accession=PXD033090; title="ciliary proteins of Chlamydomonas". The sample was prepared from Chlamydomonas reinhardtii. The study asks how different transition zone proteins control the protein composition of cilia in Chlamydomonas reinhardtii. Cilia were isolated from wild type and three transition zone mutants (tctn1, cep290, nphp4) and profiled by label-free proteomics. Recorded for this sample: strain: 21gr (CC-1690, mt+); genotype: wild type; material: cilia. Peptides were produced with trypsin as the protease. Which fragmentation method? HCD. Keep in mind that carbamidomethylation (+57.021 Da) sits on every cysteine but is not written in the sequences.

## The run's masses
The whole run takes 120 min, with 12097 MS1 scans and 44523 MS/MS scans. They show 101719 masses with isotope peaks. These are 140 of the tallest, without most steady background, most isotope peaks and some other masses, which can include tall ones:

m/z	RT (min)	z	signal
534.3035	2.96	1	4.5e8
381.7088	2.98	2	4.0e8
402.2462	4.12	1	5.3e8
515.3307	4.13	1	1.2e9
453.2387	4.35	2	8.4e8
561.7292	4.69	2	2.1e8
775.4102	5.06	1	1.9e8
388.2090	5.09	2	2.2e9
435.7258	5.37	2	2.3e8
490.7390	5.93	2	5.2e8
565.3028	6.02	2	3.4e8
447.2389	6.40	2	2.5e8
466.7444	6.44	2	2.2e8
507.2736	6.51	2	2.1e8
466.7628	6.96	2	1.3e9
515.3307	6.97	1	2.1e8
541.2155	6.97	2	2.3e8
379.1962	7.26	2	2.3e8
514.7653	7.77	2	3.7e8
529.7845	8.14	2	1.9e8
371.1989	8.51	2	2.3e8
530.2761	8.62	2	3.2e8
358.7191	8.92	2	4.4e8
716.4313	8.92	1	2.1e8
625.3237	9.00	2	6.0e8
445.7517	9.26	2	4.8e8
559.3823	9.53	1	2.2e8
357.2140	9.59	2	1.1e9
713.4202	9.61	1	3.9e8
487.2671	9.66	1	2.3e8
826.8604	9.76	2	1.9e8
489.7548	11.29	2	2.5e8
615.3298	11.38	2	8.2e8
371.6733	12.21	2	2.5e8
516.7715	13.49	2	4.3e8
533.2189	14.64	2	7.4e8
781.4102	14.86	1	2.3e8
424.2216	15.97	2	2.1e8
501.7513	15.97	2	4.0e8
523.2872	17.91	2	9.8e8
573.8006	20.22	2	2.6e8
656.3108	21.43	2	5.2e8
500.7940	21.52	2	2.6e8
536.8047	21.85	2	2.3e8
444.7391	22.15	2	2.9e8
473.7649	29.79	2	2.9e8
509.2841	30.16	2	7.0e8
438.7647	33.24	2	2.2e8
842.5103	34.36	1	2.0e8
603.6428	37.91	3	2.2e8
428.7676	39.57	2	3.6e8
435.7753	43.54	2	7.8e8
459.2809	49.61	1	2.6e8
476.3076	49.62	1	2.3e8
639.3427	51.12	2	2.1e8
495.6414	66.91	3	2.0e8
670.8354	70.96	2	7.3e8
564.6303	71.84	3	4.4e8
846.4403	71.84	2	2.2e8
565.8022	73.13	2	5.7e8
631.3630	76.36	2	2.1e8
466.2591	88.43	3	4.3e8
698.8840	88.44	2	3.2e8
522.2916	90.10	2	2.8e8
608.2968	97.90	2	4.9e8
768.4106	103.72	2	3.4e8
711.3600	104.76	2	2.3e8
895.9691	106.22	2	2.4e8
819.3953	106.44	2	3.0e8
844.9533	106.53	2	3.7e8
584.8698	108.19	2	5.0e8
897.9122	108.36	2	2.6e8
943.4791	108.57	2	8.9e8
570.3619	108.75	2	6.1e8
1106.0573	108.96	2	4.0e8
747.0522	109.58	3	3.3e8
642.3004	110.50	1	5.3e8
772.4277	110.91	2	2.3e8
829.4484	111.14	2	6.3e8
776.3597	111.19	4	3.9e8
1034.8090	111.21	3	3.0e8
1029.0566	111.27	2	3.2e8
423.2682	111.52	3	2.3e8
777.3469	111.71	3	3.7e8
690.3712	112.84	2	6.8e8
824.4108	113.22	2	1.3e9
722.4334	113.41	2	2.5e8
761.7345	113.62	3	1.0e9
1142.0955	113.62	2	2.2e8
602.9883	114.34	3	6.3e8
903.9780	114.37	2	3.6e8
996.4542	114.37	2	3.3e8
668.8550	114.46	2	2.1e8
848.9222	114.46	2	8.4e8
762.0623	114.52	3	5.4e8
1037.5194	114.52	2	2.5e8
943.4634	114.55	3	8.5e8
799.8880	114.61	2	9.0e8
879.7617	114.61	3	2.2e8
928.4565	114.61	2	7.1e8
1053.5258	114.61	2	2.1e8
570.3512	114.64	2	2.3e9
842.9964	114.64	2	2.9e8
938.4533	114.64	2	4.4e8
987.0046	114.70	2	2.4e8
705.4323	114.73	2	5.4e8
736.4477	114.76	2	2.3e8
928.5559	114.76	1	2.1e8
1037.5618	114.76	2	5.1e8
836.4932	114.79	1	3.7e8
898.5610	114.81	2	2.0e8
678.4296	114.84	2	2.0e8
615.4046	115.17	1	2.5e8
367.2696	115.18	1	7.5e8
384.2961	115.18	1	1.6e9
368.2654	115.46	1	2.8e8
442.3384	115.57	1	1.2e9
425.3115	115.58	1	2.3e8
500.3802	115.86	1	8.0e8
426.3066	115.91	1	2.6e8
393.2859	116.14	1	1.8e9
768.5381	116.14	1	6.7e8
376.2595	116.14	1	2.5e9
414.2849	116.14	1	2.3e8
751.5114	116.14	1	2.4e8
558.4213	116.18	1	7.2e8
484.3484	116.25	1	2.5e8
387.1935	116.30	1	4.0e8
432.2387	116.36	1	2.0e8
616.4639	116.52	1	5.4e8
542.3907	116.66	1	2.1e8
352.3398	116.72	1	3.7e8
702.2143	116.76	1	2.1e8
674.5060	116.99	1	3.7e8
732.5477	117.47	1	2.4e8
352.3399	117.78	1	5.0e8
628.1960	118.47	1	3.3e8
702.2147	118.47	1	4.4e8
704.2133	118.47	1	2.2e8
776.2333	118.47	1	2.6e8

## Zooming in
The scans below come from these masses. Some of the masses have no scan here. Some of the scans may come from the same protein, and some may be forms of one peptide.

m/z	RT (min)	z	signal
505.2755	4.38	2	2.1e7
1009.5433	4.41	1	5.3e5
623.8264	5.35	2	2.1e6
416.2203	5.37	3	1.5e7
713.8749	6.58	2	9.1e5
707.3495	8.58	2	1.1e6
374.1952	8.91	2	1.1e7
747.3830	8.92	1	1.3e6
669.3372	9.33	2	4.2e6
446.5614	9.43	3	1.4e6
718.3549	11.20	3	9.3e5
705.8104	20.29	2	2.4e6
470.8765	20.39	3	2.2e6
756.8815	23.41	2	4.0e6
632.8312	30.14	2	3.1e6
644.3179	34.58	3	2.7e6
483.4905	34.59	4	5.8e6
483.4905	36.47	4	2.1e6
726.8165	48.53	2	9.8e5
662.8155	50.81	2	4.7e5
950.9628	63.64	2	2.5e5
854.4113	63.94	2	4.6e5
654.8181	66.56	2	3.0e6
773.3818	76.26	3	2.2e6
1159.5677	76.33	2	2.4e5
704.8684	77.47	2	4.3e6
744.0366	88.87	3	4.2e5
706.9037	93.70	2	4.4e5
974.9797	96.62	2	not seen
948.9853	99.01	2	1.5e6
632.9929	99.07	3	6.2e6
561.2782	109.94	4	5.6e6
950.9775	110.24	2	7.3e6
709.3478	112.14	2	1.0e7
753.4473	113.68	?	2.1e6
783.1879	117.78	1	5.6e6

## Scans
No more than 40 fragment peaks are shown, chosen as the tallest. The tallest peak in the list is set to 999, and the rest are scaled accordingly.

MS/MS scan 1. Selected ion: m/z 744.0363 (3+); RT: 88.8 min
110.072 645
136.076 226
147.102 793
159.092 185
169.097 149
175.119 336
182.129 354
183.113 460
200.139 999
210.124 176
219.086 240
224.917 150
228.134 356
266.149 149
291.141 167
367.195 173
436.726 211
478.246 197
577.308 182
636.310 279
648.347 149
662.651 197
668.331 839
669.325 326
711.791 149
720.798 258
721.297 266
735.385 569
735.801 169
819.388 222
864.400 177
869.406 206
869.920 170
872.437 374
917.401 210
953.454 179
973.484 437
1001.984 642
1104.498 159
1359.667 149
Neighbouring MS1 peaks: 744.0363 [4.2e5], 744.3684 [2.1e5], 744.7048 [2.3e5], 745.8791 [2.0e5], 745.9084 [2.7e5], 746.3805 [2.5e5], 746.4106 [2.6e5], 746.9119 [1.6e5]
Top hit: QVPPATYDGTNITHSAVATMR, probability 0.99
Source protein: Uncharacterized protein (CHLRE_08g372350v5, A8JEU9)
Annotated peaks: a2 200.14; immonium H 110.07; y19^2 1001.98; y7 735.39; y9 973.48; y8 872.44; b2 228.13; y1 175.12; immonium Y 136.08; y8^2 436.73; y16^2 869.41; y4 478.25; y5 577.31; y18^2 953.45; b2-18 210.12; int(PPAT) 367.20; y6 648.35; int(PA) 169.10; int(PPA) 266.15

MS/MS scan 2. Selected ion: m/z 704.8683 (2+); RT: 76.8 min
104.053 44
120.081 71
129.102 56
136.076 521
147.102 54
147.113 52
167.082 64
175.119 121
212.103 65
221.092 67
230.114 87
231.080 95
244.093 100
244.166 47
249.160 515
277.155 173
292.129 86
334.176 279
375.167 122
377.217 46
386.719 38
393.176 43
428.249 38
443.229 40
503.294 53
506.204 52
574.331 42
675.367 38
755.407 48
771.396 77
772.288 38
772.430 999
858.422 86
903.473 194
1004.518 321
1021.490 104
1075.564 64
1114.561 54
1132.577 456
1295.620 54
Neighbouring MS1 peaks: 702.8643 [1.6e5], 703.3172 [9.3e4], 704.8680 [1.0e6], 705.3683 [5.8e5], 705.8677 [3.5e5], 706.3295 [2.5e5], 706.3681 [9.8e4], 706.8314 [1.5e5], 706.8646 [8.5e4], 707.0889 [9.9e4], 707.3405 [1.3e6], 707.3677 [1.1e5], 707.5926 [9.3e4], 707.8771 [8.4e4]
Top hit: IYGATMPTAGTGIR, probability 0.99
Source protein: Uncharacterized protein (CHLRE_08g372350v5, A8JEU9)
Annotated peaks: y8 772.43; immonium Y 136.08; a2 249.16; y12 1132.58; y10 1004.52; b3 334.18; y9 903.47; b2 277.16; y1 175.12; int(GAT) 230.11; int(YGA) 292.13; int(YG) 221.09; int(GAT-18) 212.10; y11 1075.56; y12-18 1114.56; y5 503.29; y8-17 755.41; immonium M 104.05; int(YGAT) 393.18; y6 574.33; y9-18^2 443.23; y8^2 386.72

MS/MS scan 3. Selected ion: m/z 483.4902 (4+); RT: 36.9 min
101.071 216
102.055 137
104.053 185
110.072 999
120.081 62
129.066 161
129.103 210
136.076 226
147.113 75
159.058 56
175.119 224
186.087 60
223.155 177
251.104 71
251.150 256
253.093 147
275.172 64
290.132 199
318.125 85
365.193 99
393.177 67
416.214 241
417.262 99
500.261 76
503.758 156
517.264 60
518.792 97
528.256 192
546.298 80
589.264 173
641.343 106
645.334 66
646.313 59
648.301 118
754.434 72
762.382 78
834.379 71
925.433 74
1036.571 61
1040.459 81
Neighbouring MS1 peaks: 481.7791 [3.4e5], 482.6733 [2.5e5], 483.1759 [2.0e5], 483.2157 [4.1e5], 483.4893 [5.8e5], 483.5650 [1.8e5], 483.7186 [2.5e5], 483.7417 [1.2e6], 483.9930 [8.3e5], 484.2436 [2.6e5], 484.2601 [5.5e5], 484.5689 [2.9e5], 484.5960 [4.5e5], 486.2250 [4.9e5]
Top hit: HLNYLLHDYSEENKR, probability 0.99
Source protein: Uncharacterized protein (CHLRE_08g372350v5, A8JEU9)
Annotated peaks: immonium H 110.07; b2 251.15; immonium Y 136.08; y1 175.12; b4 528.26; a2 223.16; y9^2 589.26; b8^2 503.76; int(HD) 253.09; immonium E 102.06; b5 641.34; y3 417.26; b3 365.19; y8 1040.46; y4 546.30; y6 762.38; a4 500.26; y7 925.43; b6 754.43; int(YS) 251.10; y9^3 393.18

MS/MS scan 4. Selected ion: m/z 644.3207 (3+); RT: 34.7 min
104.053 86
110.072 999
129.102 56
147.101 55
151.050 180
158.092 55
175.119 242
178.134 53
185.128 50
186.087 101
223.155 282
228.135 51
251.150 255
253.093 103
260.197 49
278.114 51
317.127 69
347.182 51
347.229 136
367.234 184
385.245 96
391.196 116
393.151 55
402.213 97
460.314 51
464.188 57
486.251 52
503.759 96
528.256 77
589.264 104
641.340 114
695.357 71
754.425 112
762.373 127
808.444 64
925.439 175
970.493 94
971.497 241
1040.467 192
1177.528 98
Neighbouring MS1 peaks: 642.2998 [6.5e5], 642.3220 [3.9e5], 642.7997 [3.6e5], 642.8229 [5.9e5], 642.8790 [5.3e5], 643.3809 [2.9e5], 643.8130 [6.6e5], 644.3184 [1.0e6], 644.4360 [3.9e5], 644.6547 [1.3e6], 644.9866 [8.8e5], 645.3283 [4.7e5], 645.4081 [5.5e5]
The same neutral mass as scan 3, at another charge, but 2 min earlier. Shared peaks include scan 3's b5, b6, b8^2, y1, y6, y7, y8 and y9^2.
Top hit: HLNYLLHDYSEENKR, probability 0.99
Source protein: Uncharacterized protein (CHLRE_08g372350v5, A8JEU9)
Annotated peaks: immonium H 110.07; a2 223.16; b2 251.15; y1 175.12; y8 1040.47; y7 925.44; y6 762.37; int(LNY) 391.20; b5 641.34; b6 754.43; y9^2 589.26; int(HD) 253.09; y9 1177.53; b8^2 503.76; b4 528.26; y1-17 158.09; b3-18 347.18; int(LN) 228.14; int(NY) 278.11

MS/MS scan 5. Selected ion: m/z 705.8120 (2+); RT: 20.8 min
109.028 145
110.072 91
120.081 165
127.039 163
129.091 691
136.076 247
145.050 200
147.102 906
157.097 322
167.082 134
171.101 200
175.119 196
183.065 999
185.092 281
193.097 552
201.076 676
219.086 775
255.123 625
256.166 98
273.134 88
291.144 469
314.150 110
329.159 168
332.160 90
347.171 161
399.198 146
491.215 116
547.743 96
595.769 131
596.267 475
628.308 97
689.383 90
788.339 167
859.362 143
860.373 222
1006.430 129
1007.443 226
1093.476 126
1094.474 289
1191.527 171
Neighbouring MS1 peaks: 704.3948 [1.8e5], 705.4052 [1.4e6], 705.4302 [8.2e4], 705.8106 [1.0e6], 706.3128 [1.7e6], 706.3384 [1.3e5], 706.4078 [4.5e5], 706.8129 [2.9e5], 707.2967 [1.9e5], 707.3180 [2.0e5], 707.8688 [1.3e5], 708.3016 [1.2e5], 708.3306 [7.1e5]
Top hit: GYPSFACTQHDK, probability 0.99
Source protein: Uncharacterized protein (CHLRE_08g372350v5, A8JEU9)
Annotated peaks: a2 193.10; immonium Y 136.08; y6 788.34; immonium F 120.08; y3 399.20; y7 859.36; y10^2 595.77; y8 1006.43; y9 1093.48; y5 628.31; immonium H 110.07

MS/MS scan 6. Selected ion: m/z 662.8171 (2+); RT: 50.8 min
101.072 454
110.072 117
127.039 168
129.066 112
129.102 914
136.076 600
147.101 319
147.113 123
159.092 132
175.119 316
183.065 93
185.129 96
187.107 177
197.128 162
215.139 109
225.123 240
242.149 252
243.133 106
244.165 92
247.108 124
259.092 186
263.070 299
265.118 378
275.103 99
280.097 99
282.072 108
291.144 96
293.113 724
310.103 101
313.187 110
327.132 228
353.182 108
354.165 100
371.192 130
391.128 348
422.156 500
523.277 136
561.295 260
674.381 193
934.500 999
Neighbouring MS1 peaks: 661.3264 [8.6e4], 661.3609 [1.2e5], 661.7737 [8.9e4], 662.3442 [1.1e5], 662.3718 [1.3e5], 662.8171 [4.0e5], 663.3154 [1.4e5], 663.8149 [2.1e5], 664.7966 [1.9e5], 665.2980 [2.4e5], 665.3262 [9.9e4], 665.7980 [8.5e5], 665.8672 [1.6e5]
Top hit: M[Oxidation]DQPYLSEAVR, probability 0.99
Source protein: Uncharacterized protein (CHLRE_02g091900v5, A0A2K3E1D8)
Annotated peaks: y8 934.50; immonium Y 136.08; immonium Q 101.07; b3 391.13; y1 175.12; b2 263.07; y5 561.30; b3-64 327.13; y6 674.38; y9-17^2 523.28

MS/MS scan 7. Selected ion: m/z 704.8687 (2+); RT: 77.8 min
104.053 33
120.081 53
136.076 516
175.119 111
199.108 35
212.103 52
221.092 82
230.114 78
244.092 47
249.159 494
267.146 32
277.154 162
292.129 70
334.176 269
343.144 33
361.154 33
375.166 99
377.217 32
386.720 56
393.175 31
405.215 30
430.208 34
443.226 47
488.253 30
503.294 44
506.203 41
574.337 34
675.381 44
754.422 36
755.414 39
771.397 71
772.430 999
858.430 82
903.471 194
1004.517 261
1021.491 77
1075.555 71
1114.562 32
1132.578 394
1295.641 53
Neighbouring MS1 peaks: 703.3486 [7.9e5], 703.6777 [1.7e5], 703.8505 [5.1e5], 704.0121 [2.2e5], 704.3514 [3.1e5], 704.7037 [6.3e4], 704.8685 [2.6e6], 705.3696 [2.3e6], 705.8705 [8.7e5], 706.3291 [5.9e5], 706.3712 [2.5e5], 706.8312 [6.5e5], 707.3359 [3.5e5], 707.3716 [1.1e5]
Same precursor as scan 2. The peaks in common include scan 2's y1, y5, y8, y8^2, y9, y10, y11 and y12.
Top hit: IYGATMPTAGTGIR, probability 0.99
Source protein: Uncharacterized protein (CHLRE_08g372350v5, A8JEU9)
Annotated peaks: y8 772.43; immonium Y 136.08; a2 249.16; y12 1132.58; b3 334.18; y10 1004.52; y9 903.47; b2 277.15; y1 175.12; int(YG) 221.09; int(GAT) 230.11; y11 1075.56; int(YGA) 292.13; y8^2 386.72; y13 1295.64; int(GAT-18) 212.10; y7 675.38; y5 503.29; y8-18 754.42; int(PT) 199.11; int(GATM) 361.15; immonium M 104.05; y12-18 1114.56; a4 377.22; int(YGAT) 393.18; b5-18 488.25; b4 405.22

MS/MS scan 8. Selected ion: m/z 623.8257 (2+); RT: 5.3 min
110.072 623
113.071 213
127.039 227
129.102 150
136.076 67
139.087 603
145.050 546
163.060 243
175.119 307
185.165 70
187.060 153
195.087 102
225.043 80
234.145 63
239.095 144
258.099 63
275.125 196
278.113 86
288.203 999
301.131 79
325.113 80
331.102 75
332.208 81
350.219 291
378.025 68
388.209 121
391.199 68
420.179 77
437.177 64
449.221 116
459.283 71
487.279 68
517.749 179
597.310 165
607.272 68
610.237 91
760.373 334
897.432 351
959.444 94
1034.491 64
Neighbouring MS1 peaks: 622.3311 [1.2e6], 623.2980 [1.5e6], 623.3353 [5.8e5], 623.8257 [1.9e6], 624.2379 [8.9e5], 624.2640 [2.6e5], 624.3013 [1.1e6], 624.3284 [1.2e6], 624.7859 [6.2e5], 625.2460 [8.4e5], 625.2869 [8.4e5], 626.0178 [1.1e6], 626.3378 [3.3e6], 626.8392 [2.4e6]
Top hit: VLHHYHGDLR, probability 0.99
Source protein: Uncharacterized protein (CHLRE_02g091900v5, A0A2K3E1D8)
Annotated peaks: y2 288.20; immonium H 110.07; y7 897.43; y6 760.37; y1 175.12; b3 350.22; int(HH) 275.13; y8^2 517.75; y5 597.31; int(LHH) 388.21; y7^2 449.22; int(HG) 195.09; b8 959.44; b3-18 332.21; int(HY) 301.13; a4 459.28; a2 185.17; b4 487.28; immonium Y 136.08; y8 1034.49

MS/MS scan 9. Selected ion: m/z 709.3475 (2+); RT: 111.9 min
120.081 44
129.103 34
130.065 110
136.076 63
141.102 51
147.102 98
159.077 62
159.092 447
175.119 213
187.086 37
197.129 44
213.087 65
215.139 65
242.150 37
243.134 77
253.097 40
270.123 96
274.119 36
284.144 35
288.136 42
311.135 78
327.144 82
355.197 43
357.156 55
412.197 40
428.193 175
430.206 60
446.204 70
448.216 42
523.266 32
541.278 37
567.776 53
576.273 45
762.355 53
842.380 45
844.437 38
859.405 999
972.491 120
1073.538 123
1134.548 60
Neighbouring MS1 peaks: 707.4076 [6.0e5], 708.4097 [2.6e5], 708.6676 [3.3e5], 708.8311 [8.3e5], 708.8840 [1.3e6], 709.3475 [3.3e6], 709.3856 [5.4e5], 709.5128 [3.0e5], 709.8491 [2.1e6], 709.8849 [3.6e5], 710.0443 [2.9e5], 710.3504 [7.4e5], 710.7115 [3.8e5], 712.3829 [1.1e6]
Top hit: ASWTLPWQTGDR, probability 0.99
Source protein: Uncharacterized protein (CHLRE_08g372350v5, A8JEU9)
Annotated peaks: y7 859.41; immonium W 159.09; y1 175.12; b4-18 428.19; y9 1073.54; y8 972.49; int(WT-18) 270.12; b3-18 327.14; b4 446.20; int(TL) 215.14; b2 159.08; y7^2 430.21; y6 762.36; y5 576.27; y7-17 842.38; int(TL-18) 197.13; y4 448.22; int(WT) 288.14; int(PWQ) 412.20; b5-18 541.28; int(SW) 274.12

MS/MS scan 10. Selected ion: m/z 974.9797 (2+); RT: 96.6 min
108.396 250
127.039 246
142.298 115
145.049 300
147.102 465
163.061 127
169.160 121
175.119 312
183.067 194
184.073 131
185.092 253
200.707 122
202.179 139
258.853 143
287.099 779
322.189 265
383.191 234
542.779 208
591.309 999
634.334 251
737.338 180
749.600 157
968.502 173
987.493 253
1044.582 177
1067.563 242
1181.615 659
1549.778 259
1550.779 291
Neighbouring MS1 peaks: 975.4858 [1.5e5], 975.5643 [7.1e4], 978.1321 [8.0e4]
Top hit: DGNLPSPSPPPGQAPSAFGR, probability 0.90
Source protein: Uncharacterized protein (CHLRE_07g313900v5, A0A2K3DII5)
Annotated peaks: y12^2 591.31; b3 287.10; y12 1181.62; y1 175.12; y16+i 1550.78; y16 1549.78; y10 987.49; int(PS) 185.09; y6 634.33; y11^2 542.78

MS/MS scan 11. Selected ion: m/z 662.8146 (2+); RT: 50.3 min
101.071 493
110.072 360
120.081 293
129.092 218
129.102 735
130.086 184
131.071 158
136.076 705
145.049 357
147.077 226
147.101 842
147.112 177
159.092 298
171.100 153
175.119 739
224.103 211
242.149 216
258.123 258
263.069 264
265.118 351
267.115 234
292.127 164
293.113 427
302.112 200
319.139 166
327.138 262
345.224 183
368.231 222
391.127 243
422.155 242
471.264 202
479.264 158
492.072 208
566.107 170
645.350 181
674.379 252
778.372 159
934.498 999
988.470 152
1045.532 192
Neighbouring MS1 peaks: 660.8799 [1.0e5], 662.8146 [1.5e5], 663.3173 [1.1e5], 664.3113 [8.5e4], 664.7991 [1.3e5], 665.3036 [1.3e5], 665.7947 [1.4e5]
The same precursor as scan 6. Recurring here: that scan's b2, b3, y1, y6 and y8.
Top hit: M[Oxidation]DQPYLSEAVR, probability 0.99
Source protein: Uncharacterized protein (CHLRE_02g091900v5, A0A2K3E1D8)
Annotated peaks: y8 934.50; y1 175.12; immonium Y 136.08; immonium Q 101.07; b2 263.07; y6 674.38; b3 391.13; y9-17 1045.53; y3 345.22

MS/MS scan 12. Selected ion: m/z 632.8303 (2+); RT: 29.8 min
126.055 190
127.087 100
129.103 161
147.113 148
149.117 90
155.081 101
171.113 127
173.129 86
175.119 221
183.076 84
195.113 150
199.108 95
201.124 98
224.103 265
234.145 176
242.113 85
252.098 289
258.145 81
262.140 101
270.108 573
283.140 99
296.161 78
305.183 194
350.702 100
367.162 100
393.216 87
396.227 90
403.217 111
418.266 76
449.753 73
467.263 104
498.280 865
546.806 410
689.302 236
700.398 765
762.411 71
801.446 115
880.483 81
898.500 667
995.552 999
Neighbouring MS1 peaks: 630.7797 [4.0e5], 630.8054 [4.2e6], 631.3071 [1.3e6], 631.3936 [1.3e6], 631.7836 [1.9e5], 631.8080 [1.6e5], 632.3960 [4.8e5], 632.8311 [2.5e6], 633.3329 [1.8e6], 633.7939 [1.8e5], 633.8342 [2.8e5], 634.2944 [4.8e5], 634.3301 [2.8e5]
Top hit: DGPPPTPGGAIASK, probability 0.99
Source protein: Uncharacterized protein (CHLRE_02g091900v5, A0A2K3E1D8)
Annotated peaks: y11 995.55; y11^2 498.28; y8 700.40; y10 898.50; b3 270.11; y12^2 546.81; b3-18 252.10; y3 305.18; y2 234.15; y1-18 129.10; int(PP) 195.11; y1 147.11; int(PT-28) 171.11; y9 801.45; int(PGGAIA) 467.26; int(GP) 155.08; b4 367.16; y8^2 350.70; int(GP-28) 127.09; int(PGGA) 283.14; int(PT) 199.11; int(PGGAI) 396.23; int(PPPT) 393.22; a3 242.11; y10-18 880.48; int(PPT) 296.16; y4 418.27; y10^2 449.75

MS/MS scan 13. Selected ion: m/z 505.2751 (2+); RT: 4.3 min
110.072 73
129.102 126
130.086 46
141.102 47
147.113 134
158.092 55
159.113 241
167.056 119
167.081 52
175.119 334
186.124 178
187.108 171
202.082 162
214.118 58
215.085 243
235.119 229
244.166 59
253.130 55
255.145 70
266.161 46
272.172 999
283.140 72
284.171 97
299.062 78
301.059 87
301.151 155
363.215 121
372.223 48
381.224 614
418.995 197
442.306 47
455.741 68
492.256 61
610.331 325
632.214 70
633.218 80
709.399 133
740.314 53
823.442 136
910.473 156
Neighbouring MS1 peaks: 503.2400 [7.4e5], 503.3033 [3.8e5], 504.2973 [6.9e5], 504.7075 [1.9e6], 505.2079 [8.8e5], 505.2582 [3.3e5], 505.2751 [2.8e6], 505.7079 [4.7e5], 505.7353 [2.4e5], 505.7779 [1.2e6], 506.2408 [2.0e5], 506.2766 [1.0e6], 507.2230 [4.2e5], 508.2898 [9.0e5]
Top hit: VSNVTQPHK, probability 0.99
Source protein: Uncharacterized protein (CHLRE_02g091900v5, A0A2K3E1D8)
Annotated peaks: y3 381.22; y5 610.33; a2 159.11; int(PH) 235.12; int(NV-28) 186.12; b2 187.11; int(SN) 202.08; y8 910.47; b3 301.15; y7 823.44; y1 147.11; y6 709.40; y1-18 129.10; y3-18 363.22; y2 284.17; immonium H 110.07; b3-18 283.14; y4^2 255.15; y8^2 455.74; y4-17 492.26; int(NV) 214.12; y2-18 266.16; y1-17 130.09

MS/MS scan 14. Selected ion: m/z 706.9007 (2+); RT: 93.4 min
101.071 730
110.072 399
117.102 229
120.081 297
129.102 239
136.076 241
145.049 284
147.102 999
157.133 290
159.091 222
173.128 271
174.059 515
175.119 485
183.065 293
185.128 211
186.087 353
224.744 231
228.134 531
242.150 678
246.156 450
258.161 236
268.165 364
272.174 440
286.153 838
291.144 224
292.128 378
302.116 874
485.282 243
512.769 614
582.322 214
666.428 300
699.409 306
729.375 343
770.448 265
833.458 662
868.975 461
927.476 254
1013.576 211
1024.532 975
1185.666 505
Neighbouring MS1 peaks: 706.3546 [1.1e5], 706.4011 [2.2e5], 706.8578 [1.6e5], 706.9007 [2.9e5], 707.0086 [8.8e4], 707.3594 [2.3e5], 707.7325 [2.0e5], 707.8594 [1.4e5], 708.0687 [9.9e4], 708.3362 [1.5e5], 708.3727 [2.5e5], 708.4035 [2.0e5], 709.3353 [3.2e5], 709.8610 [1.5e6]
Top hit: VQTAELATIVNPR at M+1, probability 0.75
Source protein: Uncharacterized protein (CHLRE_06g310400v5, A0A2K3DRS7), if the peptide is right
Annotated peaks: immonium Q 101.07; b2 228.13; y1 175.12; y2 272.17; y6 699.41; y7 770.45; y4 485.28

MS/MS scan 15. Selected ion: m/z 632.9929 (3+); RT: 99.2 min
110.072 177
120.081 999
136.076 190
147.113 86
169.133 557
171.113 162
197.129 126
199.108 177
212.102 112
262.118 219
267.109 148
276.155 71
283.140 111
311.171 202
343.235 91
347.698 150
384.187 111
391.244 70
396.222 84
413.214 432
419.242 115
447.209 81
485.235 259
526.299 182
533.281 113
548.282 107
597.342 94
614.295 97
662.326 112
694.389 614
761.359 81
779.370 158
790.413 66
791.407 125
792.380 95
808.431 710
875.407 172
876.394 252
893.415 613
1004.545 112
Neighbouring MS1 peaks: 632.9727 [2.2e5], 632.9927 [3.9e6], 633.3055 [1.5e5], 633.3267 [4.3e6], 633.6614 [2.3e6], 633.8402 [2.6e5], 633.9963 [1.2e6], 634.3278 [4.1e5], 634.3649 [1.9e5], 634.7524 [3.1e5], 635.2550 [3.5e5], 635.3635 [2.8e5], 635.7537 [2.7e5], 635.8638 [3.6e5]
Top hit: TPTGQFFNPVNPALHEK, probability 0.98
Source protein: Uncharacterized protein (CHLRE_08g372350v5, A8JEU9)
Annotated peaks: immonium F 120.08; y7 808.43; y6 694.39; b8 893.42; int(PV-28) 169.13; y3 413.21; b5 485.24; b8-17 876.39; int(FN) 262.12; int(NPV) 311.17; y4 526.30; immonium H 110.07; b2 199.11; b8-18 875.41; a2 171.11; b7 779.37; y6^2 347.70; int(HE) 267.11; int(PV) 197.13; y7-17 791.41; int(PALH) 419.24; y9 1004.55; int(NP) 212.10; int(NPA) 283.14; int(PTGQ) 384.19; int(PALHE) 548.28; b6-18 614.30; y1 147.11; int(NPAL) 396.22; b7-18 761.36; y2 276.16; y7-18 790.41

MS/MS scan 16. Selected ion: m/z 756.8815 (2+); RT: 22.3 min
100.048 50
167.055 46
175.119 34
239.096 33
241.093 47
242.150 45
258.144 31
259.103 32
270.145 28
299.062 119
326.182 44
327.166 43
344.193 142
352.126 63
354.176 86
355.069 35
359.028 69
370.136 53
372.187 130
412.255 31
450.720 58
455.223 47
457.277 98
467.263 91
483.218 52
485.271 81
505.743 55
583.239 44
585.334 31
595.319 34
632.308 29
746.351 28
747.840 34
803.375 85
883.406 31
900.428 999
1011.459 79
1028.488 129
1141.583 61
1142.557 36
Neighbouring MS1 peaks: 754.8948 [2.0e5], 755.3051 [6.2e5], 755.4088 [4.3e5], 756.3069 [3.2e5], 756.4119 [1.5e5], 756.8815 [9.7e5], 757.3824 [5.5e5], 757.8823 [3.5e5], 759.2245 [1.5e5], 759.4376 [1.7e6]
Top hit: GGSGLLQPGGGGGGGATGR, probability 0.90
Source protein: Uncharacterized protein (CHLRE_08g372350v5, A8JEU9)
Annotated peaks: y12 900.43; a5 344.19; b5 372.19; y13 1028.49; a6 457.28; b6-18 467.26; b5-18 354.18; y11 803.38; b6 485.27; y13-17 1011.46; y12^2 450.72; y13-18^2 505.74; b4-18 241.09; int(LQ) 242.15; b7-18 595.32; y1 175.12; b4 259.10; int(GLLQ) 412.26; int(SGL) 258.14; y12-17 883.41; y8 632.31; y10 746.35

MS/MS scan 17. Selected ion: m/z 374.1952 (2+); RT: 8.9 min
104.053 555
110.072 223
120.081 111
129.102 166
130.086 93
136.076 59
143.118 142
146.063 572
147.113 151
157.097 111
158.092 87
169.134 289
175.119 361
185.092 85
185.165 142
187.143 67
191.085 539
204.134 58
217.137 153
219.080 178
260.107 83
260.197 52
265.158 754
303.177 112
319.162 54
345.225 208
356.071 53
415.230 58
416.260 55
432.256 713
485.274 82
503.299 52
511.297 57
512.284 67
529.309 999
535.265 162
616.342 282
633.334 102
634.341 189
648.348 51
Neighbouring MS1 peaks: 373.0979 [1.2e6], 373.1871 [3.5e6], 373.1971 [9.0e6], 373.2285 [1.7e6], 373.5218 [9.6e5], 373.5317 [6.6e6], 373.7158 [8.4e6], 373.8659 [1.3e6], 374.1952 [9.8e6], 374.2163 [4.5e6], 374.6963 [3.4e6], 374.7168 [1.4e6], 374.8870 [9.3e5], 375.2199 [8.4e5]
Top hit: MSPSGLR, probability 0.99
Source protein: Uncharacterized protein (CHLRE_02g091900v5, A0A2K3E1D8)
Annotated peaks: y5 529.31; y5^2 265.16; y4 432.26; immonium M 104.05; a2 191.09; y1 175.12; y6 616.34; y3 345.23; b2 219.08; int(SP-28) 157.10; y1-17 158.09; int(SP) 185.09; y5-17 512.28; y4-17 415.23; y5-18 511.30

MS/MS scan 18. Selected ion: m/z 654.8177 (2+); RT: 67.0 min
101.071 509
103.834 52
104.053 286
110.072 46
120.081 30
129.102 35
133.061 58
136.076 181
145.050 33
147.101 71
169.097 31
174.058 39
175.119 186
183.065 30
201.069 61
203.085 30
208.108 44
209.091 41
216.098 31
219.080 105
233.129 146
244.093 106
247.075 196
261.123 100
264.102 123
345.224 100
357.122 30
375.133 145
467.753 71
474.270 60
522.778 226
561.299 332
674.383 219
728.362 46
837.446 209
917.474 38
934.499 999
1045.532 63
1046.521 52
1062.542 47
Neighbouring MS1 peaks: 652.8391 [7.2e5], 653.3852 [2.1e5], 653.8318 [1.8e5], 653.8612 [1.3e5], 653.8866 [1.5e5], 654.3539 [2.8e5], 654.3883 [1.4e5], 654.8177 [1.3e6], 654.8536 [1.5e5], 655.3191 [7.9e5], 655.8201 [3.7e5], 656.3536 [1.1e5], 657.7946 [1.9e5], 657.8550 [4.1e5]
Relative to scan 11, the neutral mass is about 15.99 Da lighter. Shared peaks include that scan's y1, y3, y6 and y8. Moved by the same mass: that scan's b2 to 247.08, b3 to 375.13.
Top hit: MDQPYLSEAVR, probability 0.99
Source protein: Uncharacterized protein (CHLRE_02g091900v5, A0A2K3E1D8)
Annotated peaks: y8 934.50; immonium Q 101.07; y5 561.30; immonium M 104.05; y9-18^2 522.78; y6 674.38; y7 837.45; b2 247.08; y1 175.12; immonium Y 136.08; int(PY-28) 233.13; b3 375.13; int(DQ) 244.09; a2 219.08; y3 345.22; int(PY) 261.12; y8^2 467.75; y9-17 1045.53; y4 474.27; y8-17 917.47; int(DQ-28) 216.10; b3-18 357.12

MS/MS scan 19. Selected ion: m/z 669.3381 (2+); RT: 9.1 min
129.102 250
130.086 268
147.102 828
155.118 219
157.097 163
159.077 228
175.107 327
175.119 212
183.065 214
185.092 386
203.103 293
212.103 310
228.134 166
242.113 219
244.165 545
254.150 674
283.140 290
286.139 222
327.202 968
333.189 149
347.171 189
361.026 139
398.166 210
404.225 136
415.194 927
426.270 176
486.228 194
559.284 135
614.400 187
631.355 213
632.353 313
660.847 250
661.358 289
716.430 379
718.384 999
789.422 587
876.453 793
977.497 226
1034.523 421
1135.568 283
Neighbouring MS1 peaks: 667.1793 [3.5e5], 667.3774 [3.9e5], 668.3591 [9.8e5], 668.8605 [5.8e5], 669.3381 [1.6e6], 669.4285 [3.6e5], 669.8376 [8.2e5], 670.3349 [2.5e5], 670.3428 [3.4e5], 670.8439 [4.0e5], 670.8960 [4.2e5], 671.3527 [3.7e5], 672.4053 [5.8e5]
Top hit: TTTGTSAGGSLAASR, probability 0.99
Source protein: Uncharacterized protein (CHLRE_02g091900v5, A0A2K3E1D8)
Annotated peaks: y8 718.38; y10 876.45; y9 789.42; y12 1034.52; b2-18 185.09; a2 175.11; b2 203.10; y7 661.36; y13 1135.57; y11 977.50; b3-18 286.14; y1 175.12; y3 333.19; y4 404.23; y13-18^2 559.28

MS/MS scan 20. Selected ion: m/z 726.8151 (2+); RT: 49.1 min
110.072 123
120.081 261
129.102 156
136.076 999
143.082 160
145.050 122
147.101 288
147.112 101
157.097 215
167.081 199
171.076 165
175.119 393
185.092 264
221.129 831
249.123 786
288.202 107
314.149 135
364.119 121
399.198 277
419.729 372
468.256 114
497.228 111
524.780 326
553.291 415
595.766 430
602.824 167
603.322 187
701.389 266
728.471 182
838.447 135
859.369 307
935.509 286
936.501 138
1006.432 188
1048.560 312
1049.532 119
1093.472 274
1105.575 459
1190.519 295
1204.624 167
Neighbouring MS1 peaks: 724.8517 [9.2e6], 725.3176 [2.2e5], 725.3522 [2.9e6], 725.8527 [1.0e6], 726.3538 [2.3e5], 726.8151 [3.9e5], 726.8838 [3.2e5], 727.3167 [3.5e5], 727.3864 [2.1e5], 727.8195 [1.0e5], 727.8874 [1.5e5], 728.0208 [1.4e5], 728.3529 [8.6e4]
Relative to scan 5, this peptide measures about 42.01 Da heavier. Recurring here: that scan's y3, y7, y8, y9 and y10^2.
Top hit: [Acetyl]-GYPSFACTQHDK, probability 0.99
Source protein: Uncharacterized protein (CHLRE_08g372350v5, A8JEU9)
Annotated peaks: immonium Y 136.08; y10^2 595.77; y7 859.37; y10 1190.52; y3 399.20; y9 1093.47; immonium F 120.08; y8 1006.43; y1-18 129.10; immonium H 110.07; y1 147.11

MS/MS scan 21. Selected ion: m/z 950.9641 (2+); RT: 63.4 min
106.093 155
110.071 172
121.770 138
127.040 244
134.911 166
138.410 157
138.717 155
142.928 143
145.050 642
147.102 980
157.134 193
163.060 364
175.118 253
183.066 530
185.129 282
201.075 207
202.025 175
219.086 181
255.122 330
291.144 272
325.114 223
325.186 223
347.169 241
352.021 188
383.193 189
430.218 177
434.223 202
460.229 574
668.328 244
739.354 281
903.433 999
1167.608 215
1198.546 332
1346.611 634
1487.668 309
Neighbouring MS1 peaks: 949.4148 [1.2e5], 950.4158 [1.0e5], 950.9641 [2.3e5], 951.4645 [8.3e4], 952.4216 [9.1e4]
Top hit: LAASATTSASDSVAAYEASK, probability 0.90
Source protein: Uncharacterized protein (CHLRE_06g310400v5, A0A2K3DRS7)
Annotated peaks: y12 1198.55; y15 1487.67; b2 185.13; y7 739.35; y6 668.33; b4-18 325.19; y4 434.22; a2 157.13

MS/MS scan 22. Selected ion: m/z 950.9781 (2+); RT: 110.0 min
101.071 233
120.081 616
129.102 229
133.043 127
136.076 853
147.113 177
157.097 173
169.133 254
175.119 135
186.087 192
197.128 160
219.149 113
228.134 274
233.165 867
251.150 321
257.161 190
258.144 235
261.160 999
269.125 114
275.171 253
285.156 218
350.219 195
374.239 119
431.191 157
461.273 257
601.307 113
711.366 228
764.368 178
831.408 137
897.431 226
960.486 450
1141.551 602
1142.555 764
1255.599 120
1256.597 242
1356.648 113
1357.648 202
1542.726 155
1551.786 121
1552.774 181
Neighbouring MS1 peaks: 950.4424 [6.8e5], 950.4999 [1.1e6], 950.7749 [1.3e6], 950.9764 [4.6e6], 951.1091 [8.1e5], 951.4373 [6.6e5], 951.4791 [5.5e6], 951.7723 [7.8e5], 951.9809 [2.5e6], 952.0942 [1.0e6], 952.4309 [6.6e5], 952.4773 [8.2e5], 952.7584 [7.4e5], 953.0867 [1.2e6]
Top hit: LFVGQTNPFGESYSVQK, probability 0.99
Source protein: Uncharacterized protein (CHLRE_02g091900v5, A0A2K3E1D8)
Annotated peaks: b2 261.16; a2 233.17; immonium Y 136.08; y10+i 1142.56; immonium F 120.08; y10 1141.55; int(VQ) 228.13; y4 461.27; y2 275.17; y2-17 258.14; immonium Q 101.07; y1-18 129.10; y6 711.37; y8 897.43; int(VGQ) 285.16; int(GQ) 186.09; y2-18 257.16; y1 147.11; int(VG) 157.10; int(PFGE) 431.19; y11 1255.60; y3 374.24; y12 1356.65

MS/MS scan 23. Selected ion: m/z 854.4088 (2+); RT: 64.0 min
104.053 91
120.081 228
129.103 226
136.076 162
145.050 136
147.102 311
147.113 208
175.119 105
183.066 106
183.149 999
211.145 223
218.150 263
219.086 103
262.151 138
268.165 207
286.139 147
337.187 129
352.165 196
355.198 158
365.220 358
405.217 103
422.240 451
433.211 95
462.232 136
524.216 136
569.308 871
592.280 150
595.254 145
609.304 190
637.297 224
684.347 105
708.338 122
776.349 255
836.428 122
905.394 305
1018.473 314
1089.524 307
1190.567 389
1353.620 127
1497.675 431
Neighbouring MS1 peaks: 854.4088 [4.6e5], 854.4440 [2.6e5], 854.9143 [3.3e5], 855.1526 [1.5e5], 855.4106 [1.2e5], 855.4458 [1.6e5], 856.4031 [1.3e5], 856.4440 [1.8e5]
Top hit: PIGSYTALEGQEAESR, probability 0.90
Source protein: Uncharacterized protein (CHLRE_08g372350v5, A8JEU9)
Annotated peaks: a2 183.15; y14 1497.68; y11 1190.57; y9 1018.47; y10 1089.52; y8 905.39; y7 776.35; b2 211.15; b3 268.17; immonium Y 136.08; b4 355.20; y2 262.15; y4 462.23; b4-18 337.19; y12 1353.62; y1 175.12

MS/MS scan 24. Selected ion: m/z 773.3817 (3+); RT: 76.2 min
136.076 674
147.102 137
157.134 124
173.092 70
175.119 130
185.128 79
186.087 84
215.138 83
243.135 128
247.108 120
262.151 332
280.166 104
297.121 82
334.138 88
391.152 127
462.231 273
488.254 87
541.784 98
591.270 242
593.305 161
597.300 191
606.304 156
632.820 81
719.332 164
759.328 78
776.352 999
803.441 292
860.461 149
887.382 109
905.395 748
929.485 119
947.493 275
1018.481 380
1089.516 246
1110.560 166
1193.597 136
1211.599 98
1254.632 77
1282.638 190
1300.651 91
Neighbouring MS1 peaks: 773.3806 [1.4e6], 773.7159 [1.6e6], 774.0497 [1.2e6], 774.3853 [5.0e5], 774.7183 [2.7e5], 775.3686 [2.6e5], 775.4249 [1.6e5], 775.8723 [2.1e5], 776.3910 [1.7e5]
Relative to scan 23, this peptide measures about 610.32 Da heavier. Shared peaks include scan 23's y1, y2, y4, y7, y8, y9 and y10.
Top hit: EPVERPIGSYTALEGQEAESR, probability 0.90
Source protein: Uncharacterized protein (CHLRE_08g372350v5, A8JEU9)
Annotated peaks: y7 776.35; y8 905.40; immonium Y 136.08; y9 1018.48; y2 262.15; b7-18 803.44; b9-18 947.49; y4 462.23; y10 1089.52; y5 591.27; b12-18 1282.64; b10-18 1110.56; y6 719.33; b5-18 593.31; b11-18^2 606.30; b8-18 860.46; y1 175.12; int(LE) 243.14; int(AL-28) 157.13; y8-18 887.38; b11-18 1211.60; b12 1300.65; int(GQ) 186.09; int(LE-28) 215.14; int(AL) 185.13; y7-17 759.33; int(TA) 173.09

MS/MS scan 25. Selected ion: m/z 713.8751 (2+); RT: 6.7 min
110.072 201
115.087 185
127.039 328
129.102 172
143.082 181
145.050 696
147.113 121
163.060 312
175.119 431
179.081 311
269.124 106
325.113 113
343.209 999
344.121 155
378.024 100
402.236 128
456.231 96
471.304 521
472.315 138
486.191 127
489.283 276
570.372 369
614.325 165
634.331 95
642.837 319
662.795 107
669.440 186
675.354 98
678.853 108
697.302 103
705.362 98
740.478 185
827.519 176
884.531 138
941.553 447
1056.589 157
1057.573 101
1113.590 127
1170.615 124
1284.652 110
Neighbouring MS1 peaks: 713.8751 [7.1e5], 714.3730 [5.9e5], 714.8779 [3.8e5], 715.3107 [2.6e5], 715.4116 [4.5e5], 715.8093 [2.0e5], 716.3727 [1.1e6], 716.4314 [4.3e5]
Top hit: AAGGGGDGGSAVVKPAR, probability 0.99
Source protein: Uncharacterized protein (CHLRE_06g310400v5, A0A2K3DRS7)
Annotated peaks: y3 343.21; y4 471.30; y10 941.55; y1 175.12; y5 570.37; y15^2 642.84; y6 669.44; y7 740.48; a2 115.09; b2 143.08; y14^2 614.33; y11 1056.59; y9 884.53; b7 486.19; y13 1170.62; p-17^2 705.36

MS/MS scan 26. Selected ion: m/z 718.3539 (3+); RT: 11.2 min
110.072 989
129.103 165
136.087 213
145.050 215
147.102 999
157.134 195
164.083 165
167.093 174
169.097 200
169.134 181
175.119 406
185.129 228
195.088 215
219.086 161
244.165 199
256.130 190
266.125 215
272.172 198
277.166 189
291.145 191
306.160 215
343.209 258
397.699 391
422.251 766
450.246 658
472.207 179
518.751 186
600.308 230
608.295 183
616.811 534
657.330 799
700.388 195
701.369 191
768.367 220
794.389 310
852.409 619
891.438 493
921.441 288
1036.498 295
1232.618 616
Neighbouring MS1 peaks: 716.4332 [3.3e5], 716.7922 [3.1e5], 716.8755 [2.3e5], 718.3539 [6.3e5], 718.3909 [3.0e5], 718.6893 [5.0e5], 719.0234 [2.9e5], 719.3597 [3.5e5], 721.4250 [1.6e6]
Top hit: ALAGHPASSEPVGGQHGGAEAPR, probability 0.99
Source protein: Uncharacterized protein (CHLRE_06g310400v5, A0A2K3DRS7)
Annotated peaks: immonium H 110.07; y7 657.33; a5 422.25; b5 450.25; y18^2 852.41; y13 1232.62; y13^2 616.81; y1 175.12; y8^2 397.70; y8 794.39; y11 1036.50; b10 921.44; y3 343.21; y6 600.31; b2 185.13; y16^2 768.37; int(QH) 266.13; int(GH) 195.09; int(PA) 169.10; y2 272.17; a2 157.13; int(PAS) 256.13; y11^2 518.75; y13-17^2 608.30; int(PASSE) 472.21; int(GH-28) 167.09

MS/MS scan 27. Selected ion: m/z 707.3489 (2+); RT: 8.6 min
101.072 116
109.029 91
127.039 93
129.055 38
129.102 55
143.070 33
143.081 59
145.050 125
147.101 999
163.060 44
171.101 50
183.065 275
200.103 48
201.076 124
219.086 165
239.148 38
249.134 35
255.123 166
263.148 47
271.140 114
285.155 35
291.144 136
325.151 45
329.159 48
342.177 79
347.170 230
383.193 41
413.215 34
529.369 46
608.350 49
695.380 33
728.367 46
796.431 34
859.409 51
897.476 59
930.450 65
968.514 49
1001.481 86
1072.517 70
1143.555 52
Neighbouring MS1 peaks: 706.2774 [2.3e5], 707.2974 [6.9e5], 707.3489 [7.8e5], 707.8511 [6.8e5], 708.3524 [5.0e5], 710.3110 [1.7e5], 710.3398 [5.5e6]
Top hit: AAQAAAAMSHAATGGK, probability 0.90
Source protein: Uncharacterized protein (CHLRE_07g313900v5, A0A2K3DII5)
Annotated peaks: immonium Q 101.07; b3 271.14; y11 1001.48; b4 342.18; y12 1072.52; y10 930.45; b2 143.08; y1-18 129.10; y13 1143.56; y9 859.41; y8 728.37; b4-17 325.15; b5 413.22
Likely interfering peptide: GSSSGAATTSPAPAPR, charge 2, m/z 707.85; its peaks: y6 608.35; y7 695.38; y8 796.43; y9 897.48; y10 968.51

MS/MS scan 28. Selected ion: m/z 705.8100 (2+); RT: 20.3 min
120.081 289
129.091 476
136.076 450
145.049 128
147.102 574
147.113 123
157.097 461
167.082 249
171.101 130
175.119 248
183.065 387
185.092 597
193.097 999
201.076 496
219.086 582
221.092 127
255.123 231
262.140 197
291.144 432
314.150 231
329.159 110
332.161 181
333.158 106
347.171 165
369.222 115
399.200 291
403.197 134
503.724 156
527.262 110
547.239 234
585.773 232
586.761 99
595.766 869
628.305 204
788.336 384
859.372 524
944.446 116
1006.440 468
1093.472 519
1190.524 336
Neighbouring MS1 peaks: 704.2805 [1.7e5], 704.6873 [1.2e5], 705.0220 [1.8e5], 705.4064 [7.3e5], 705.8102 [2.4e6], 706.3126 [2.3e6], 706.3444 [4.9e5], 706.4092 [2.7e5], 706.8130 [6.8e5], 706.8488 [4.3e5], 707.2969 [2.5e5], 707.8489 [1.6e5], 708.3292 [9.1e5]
Same precursor as scan 5. The peaks in common include that scan's y3, y5, y6, y7, y8, y9 and y10^2.
Top hit: GYPSFACTQHDK, probability 0.99
Source protein: Uncharacterized protein (CHLRE_08g372350v5, A8JEU9)
Annotated peaks: a2 193.10; y10^2 595.77; int(PS) 185.09; y7 859.37; y9 1093.47; y8 1006.44; int(PS-28) 157.10; immonium Y 136.08; y6 788.34; y10 1190.52; y3 399.20; immonium F 120.08; int(PS-18) 167.08; y9^2 547.24; int(PSF-18) 314.15; y5 628.31; y2 262.14; int(PSF) 332.16; y8^2 503.72; int(PSFA) 403.20; b2 221.09; y1 147.11; y4 527.26; y10-18^2 586.76

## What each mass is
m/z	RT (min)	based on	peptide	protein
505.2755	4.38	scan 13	VSNVTQPHK	Uncharacterized protein (A0A2K3E1D8)
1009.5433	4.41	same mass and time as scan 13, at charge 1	VSNVTQPHK	Uncharacterized protein (A0A2K3E1D8)
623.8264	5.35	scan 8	VLHHYHGDLR	Uncharacterized protein (A0A2K3E1D8)
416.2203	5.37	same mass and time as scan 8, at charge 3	VLHHYHGDLR	Uncharacterized protein (A0A2K3E1D8)
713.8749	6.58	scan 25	AAGGGGDGGSAVVKPAR	Uncharacterized protein (A0A2K3DRS7)
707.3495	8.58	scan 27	AAQAAAAMSHAATGGK	Uncharacterized protein (A0A2K3DII5)
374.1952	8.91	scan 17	MSPSGLR	Uncharacterized protein (A0A2K3E1D8)
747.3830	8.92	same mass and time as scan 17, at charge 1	MSPSGLR	Uncharacterized protein (A0A2K3E1D8)
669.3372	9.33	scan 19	TTTGTSAGGSLAASR	Uncharacterized protein (A0A2K3E1D8)
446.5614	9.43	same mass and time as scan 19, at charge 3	TTTGTSAGGSLAASR	Uncharacterized protein (A0A2K3E1D8)
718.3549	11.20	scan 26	ALAGHPASSEPVGGQHGGAEAPR	Uncharacterized protein (A0A2K3DRS7)
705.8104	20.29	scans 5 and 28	GYPSFACTQHDK	Uncharacterized protein (A8JEU9)
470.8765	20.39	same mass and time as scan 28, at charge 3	GYPSFACTQHDK	Uncharacterized protein (A8JEU9)
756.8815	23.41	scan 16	GGSGLLQPGGGGGGGATGR	Uncharacterized protein (A8JEU9)
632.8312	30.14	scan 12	DGPPPTPGGAIASK	Uncharacterized protein (A0A2K3E1D8)
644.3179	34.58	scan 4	HLNYLLHDYSEENKR	Uncharacterized protein (A8JEU9)
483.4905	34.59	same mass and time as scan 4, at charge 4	HLNYLLHDYSEENKR	Uncharacterized protein (A8JEU9)
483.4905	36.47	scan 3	HLNYLLHDYSEENKR	Uncharacterized protein (A8JEU9)
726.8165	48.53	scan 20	[Acetyl]-GYPSFACTQHDK	Uncharacterized protein (A8JEU9)
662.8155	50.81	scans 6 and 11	M[Oxidation]DQPYLSEAVR	Uncharacterized protein (A0A2K3E1D8)
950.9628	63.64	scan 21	LAASATTSASDSVAAYEASK	Uncharacterized protein (A0A2K3DRS7)
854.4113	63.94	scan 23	PIGSYTALEGQEAESR	Uncharacterized protein (A8JEU9)
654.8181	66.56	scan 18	MDQPYLSEAVR	Uncharacterized protein (A0A2K3E1D8)
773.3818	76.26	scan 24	EPVERPIGSYTALEGQEAESR	Uncharacterized protein (A8JEU9)
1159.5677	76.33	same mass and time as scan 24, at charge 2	EPVERPIGSYTALEGQEAESR	Uncharacterized protein (A8JEU9)
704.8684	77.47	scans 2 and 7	IYGATMPTAGTGIR	Uncharacterized protein (A8JEU9)
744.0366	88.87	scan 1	QVPPATYDGTNITHSAVATMR	Uncharacterized protein (A8JEU9)
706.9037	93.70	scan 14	VQTAELATIVNPR at M+1 (uncertain)	Uncharacterized protein (A0A2K3DRS7), if the peptide is right
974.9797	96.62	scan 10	DGNLPSPSPPPGQAPSAFGR	Uncharacterized protein (A0A2K3DII5)
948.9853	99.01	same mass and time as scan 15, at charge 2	TPTGQFFNPVNPALHEK	Uncharacterized protein (A8JEU9)
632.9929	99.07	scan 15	TPTGQFFNPVNPALHEK	Uncharacterized protein (A8JEU9)
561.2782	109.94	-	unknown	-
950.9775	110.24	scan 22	LFVGQTNPFGESYSVQK	Uncharacterized protein (A0A2K3E1D8)
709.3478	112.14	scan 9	ASWTLPWQTGDR	Uncharacterized protein (A8JEU9)
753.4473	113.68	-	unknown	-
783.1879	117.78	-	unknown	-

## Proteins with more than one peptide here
- Scans 1, 2, 3, 4, 5, 7, 9, 15, 16, 20, 23, 24 and 28: 9 peptides of Uncharacterized protein (CHLRE_08g372350v5, A8JEU9). These scans cover residues 2-13, 23-51, 55-75, 86-142 and 215-226 of its 256 residues.
- Scans 6, 8, 11, 12, 13, 17, 18, 19 and 22: 7 peptides of Uncharacterized protein (CHLRE_02g091900v5, A0A2K3E1D8). These scans cover residues 858-884, 928-936, 984-994, 1007-1013, 1026-1039 and 1065-1079 of its 1109 residues.
- Scans 10 and 27: 2 peptides of Uncharacterized protein (CHLRE_07g313900v5, A0A2K3DII5). These scans cover residues 274-289 and 558-577 of its 1040 residues.
- Scans 21, 25 and 26: 3 peptides of Uncharacterized protein (CHLRE_06g310400v5, A0A2K3DRS7). These scans cover residues 548-567, 621-643 and 653-669 of its 750 residues. Scan 14 may belong here too.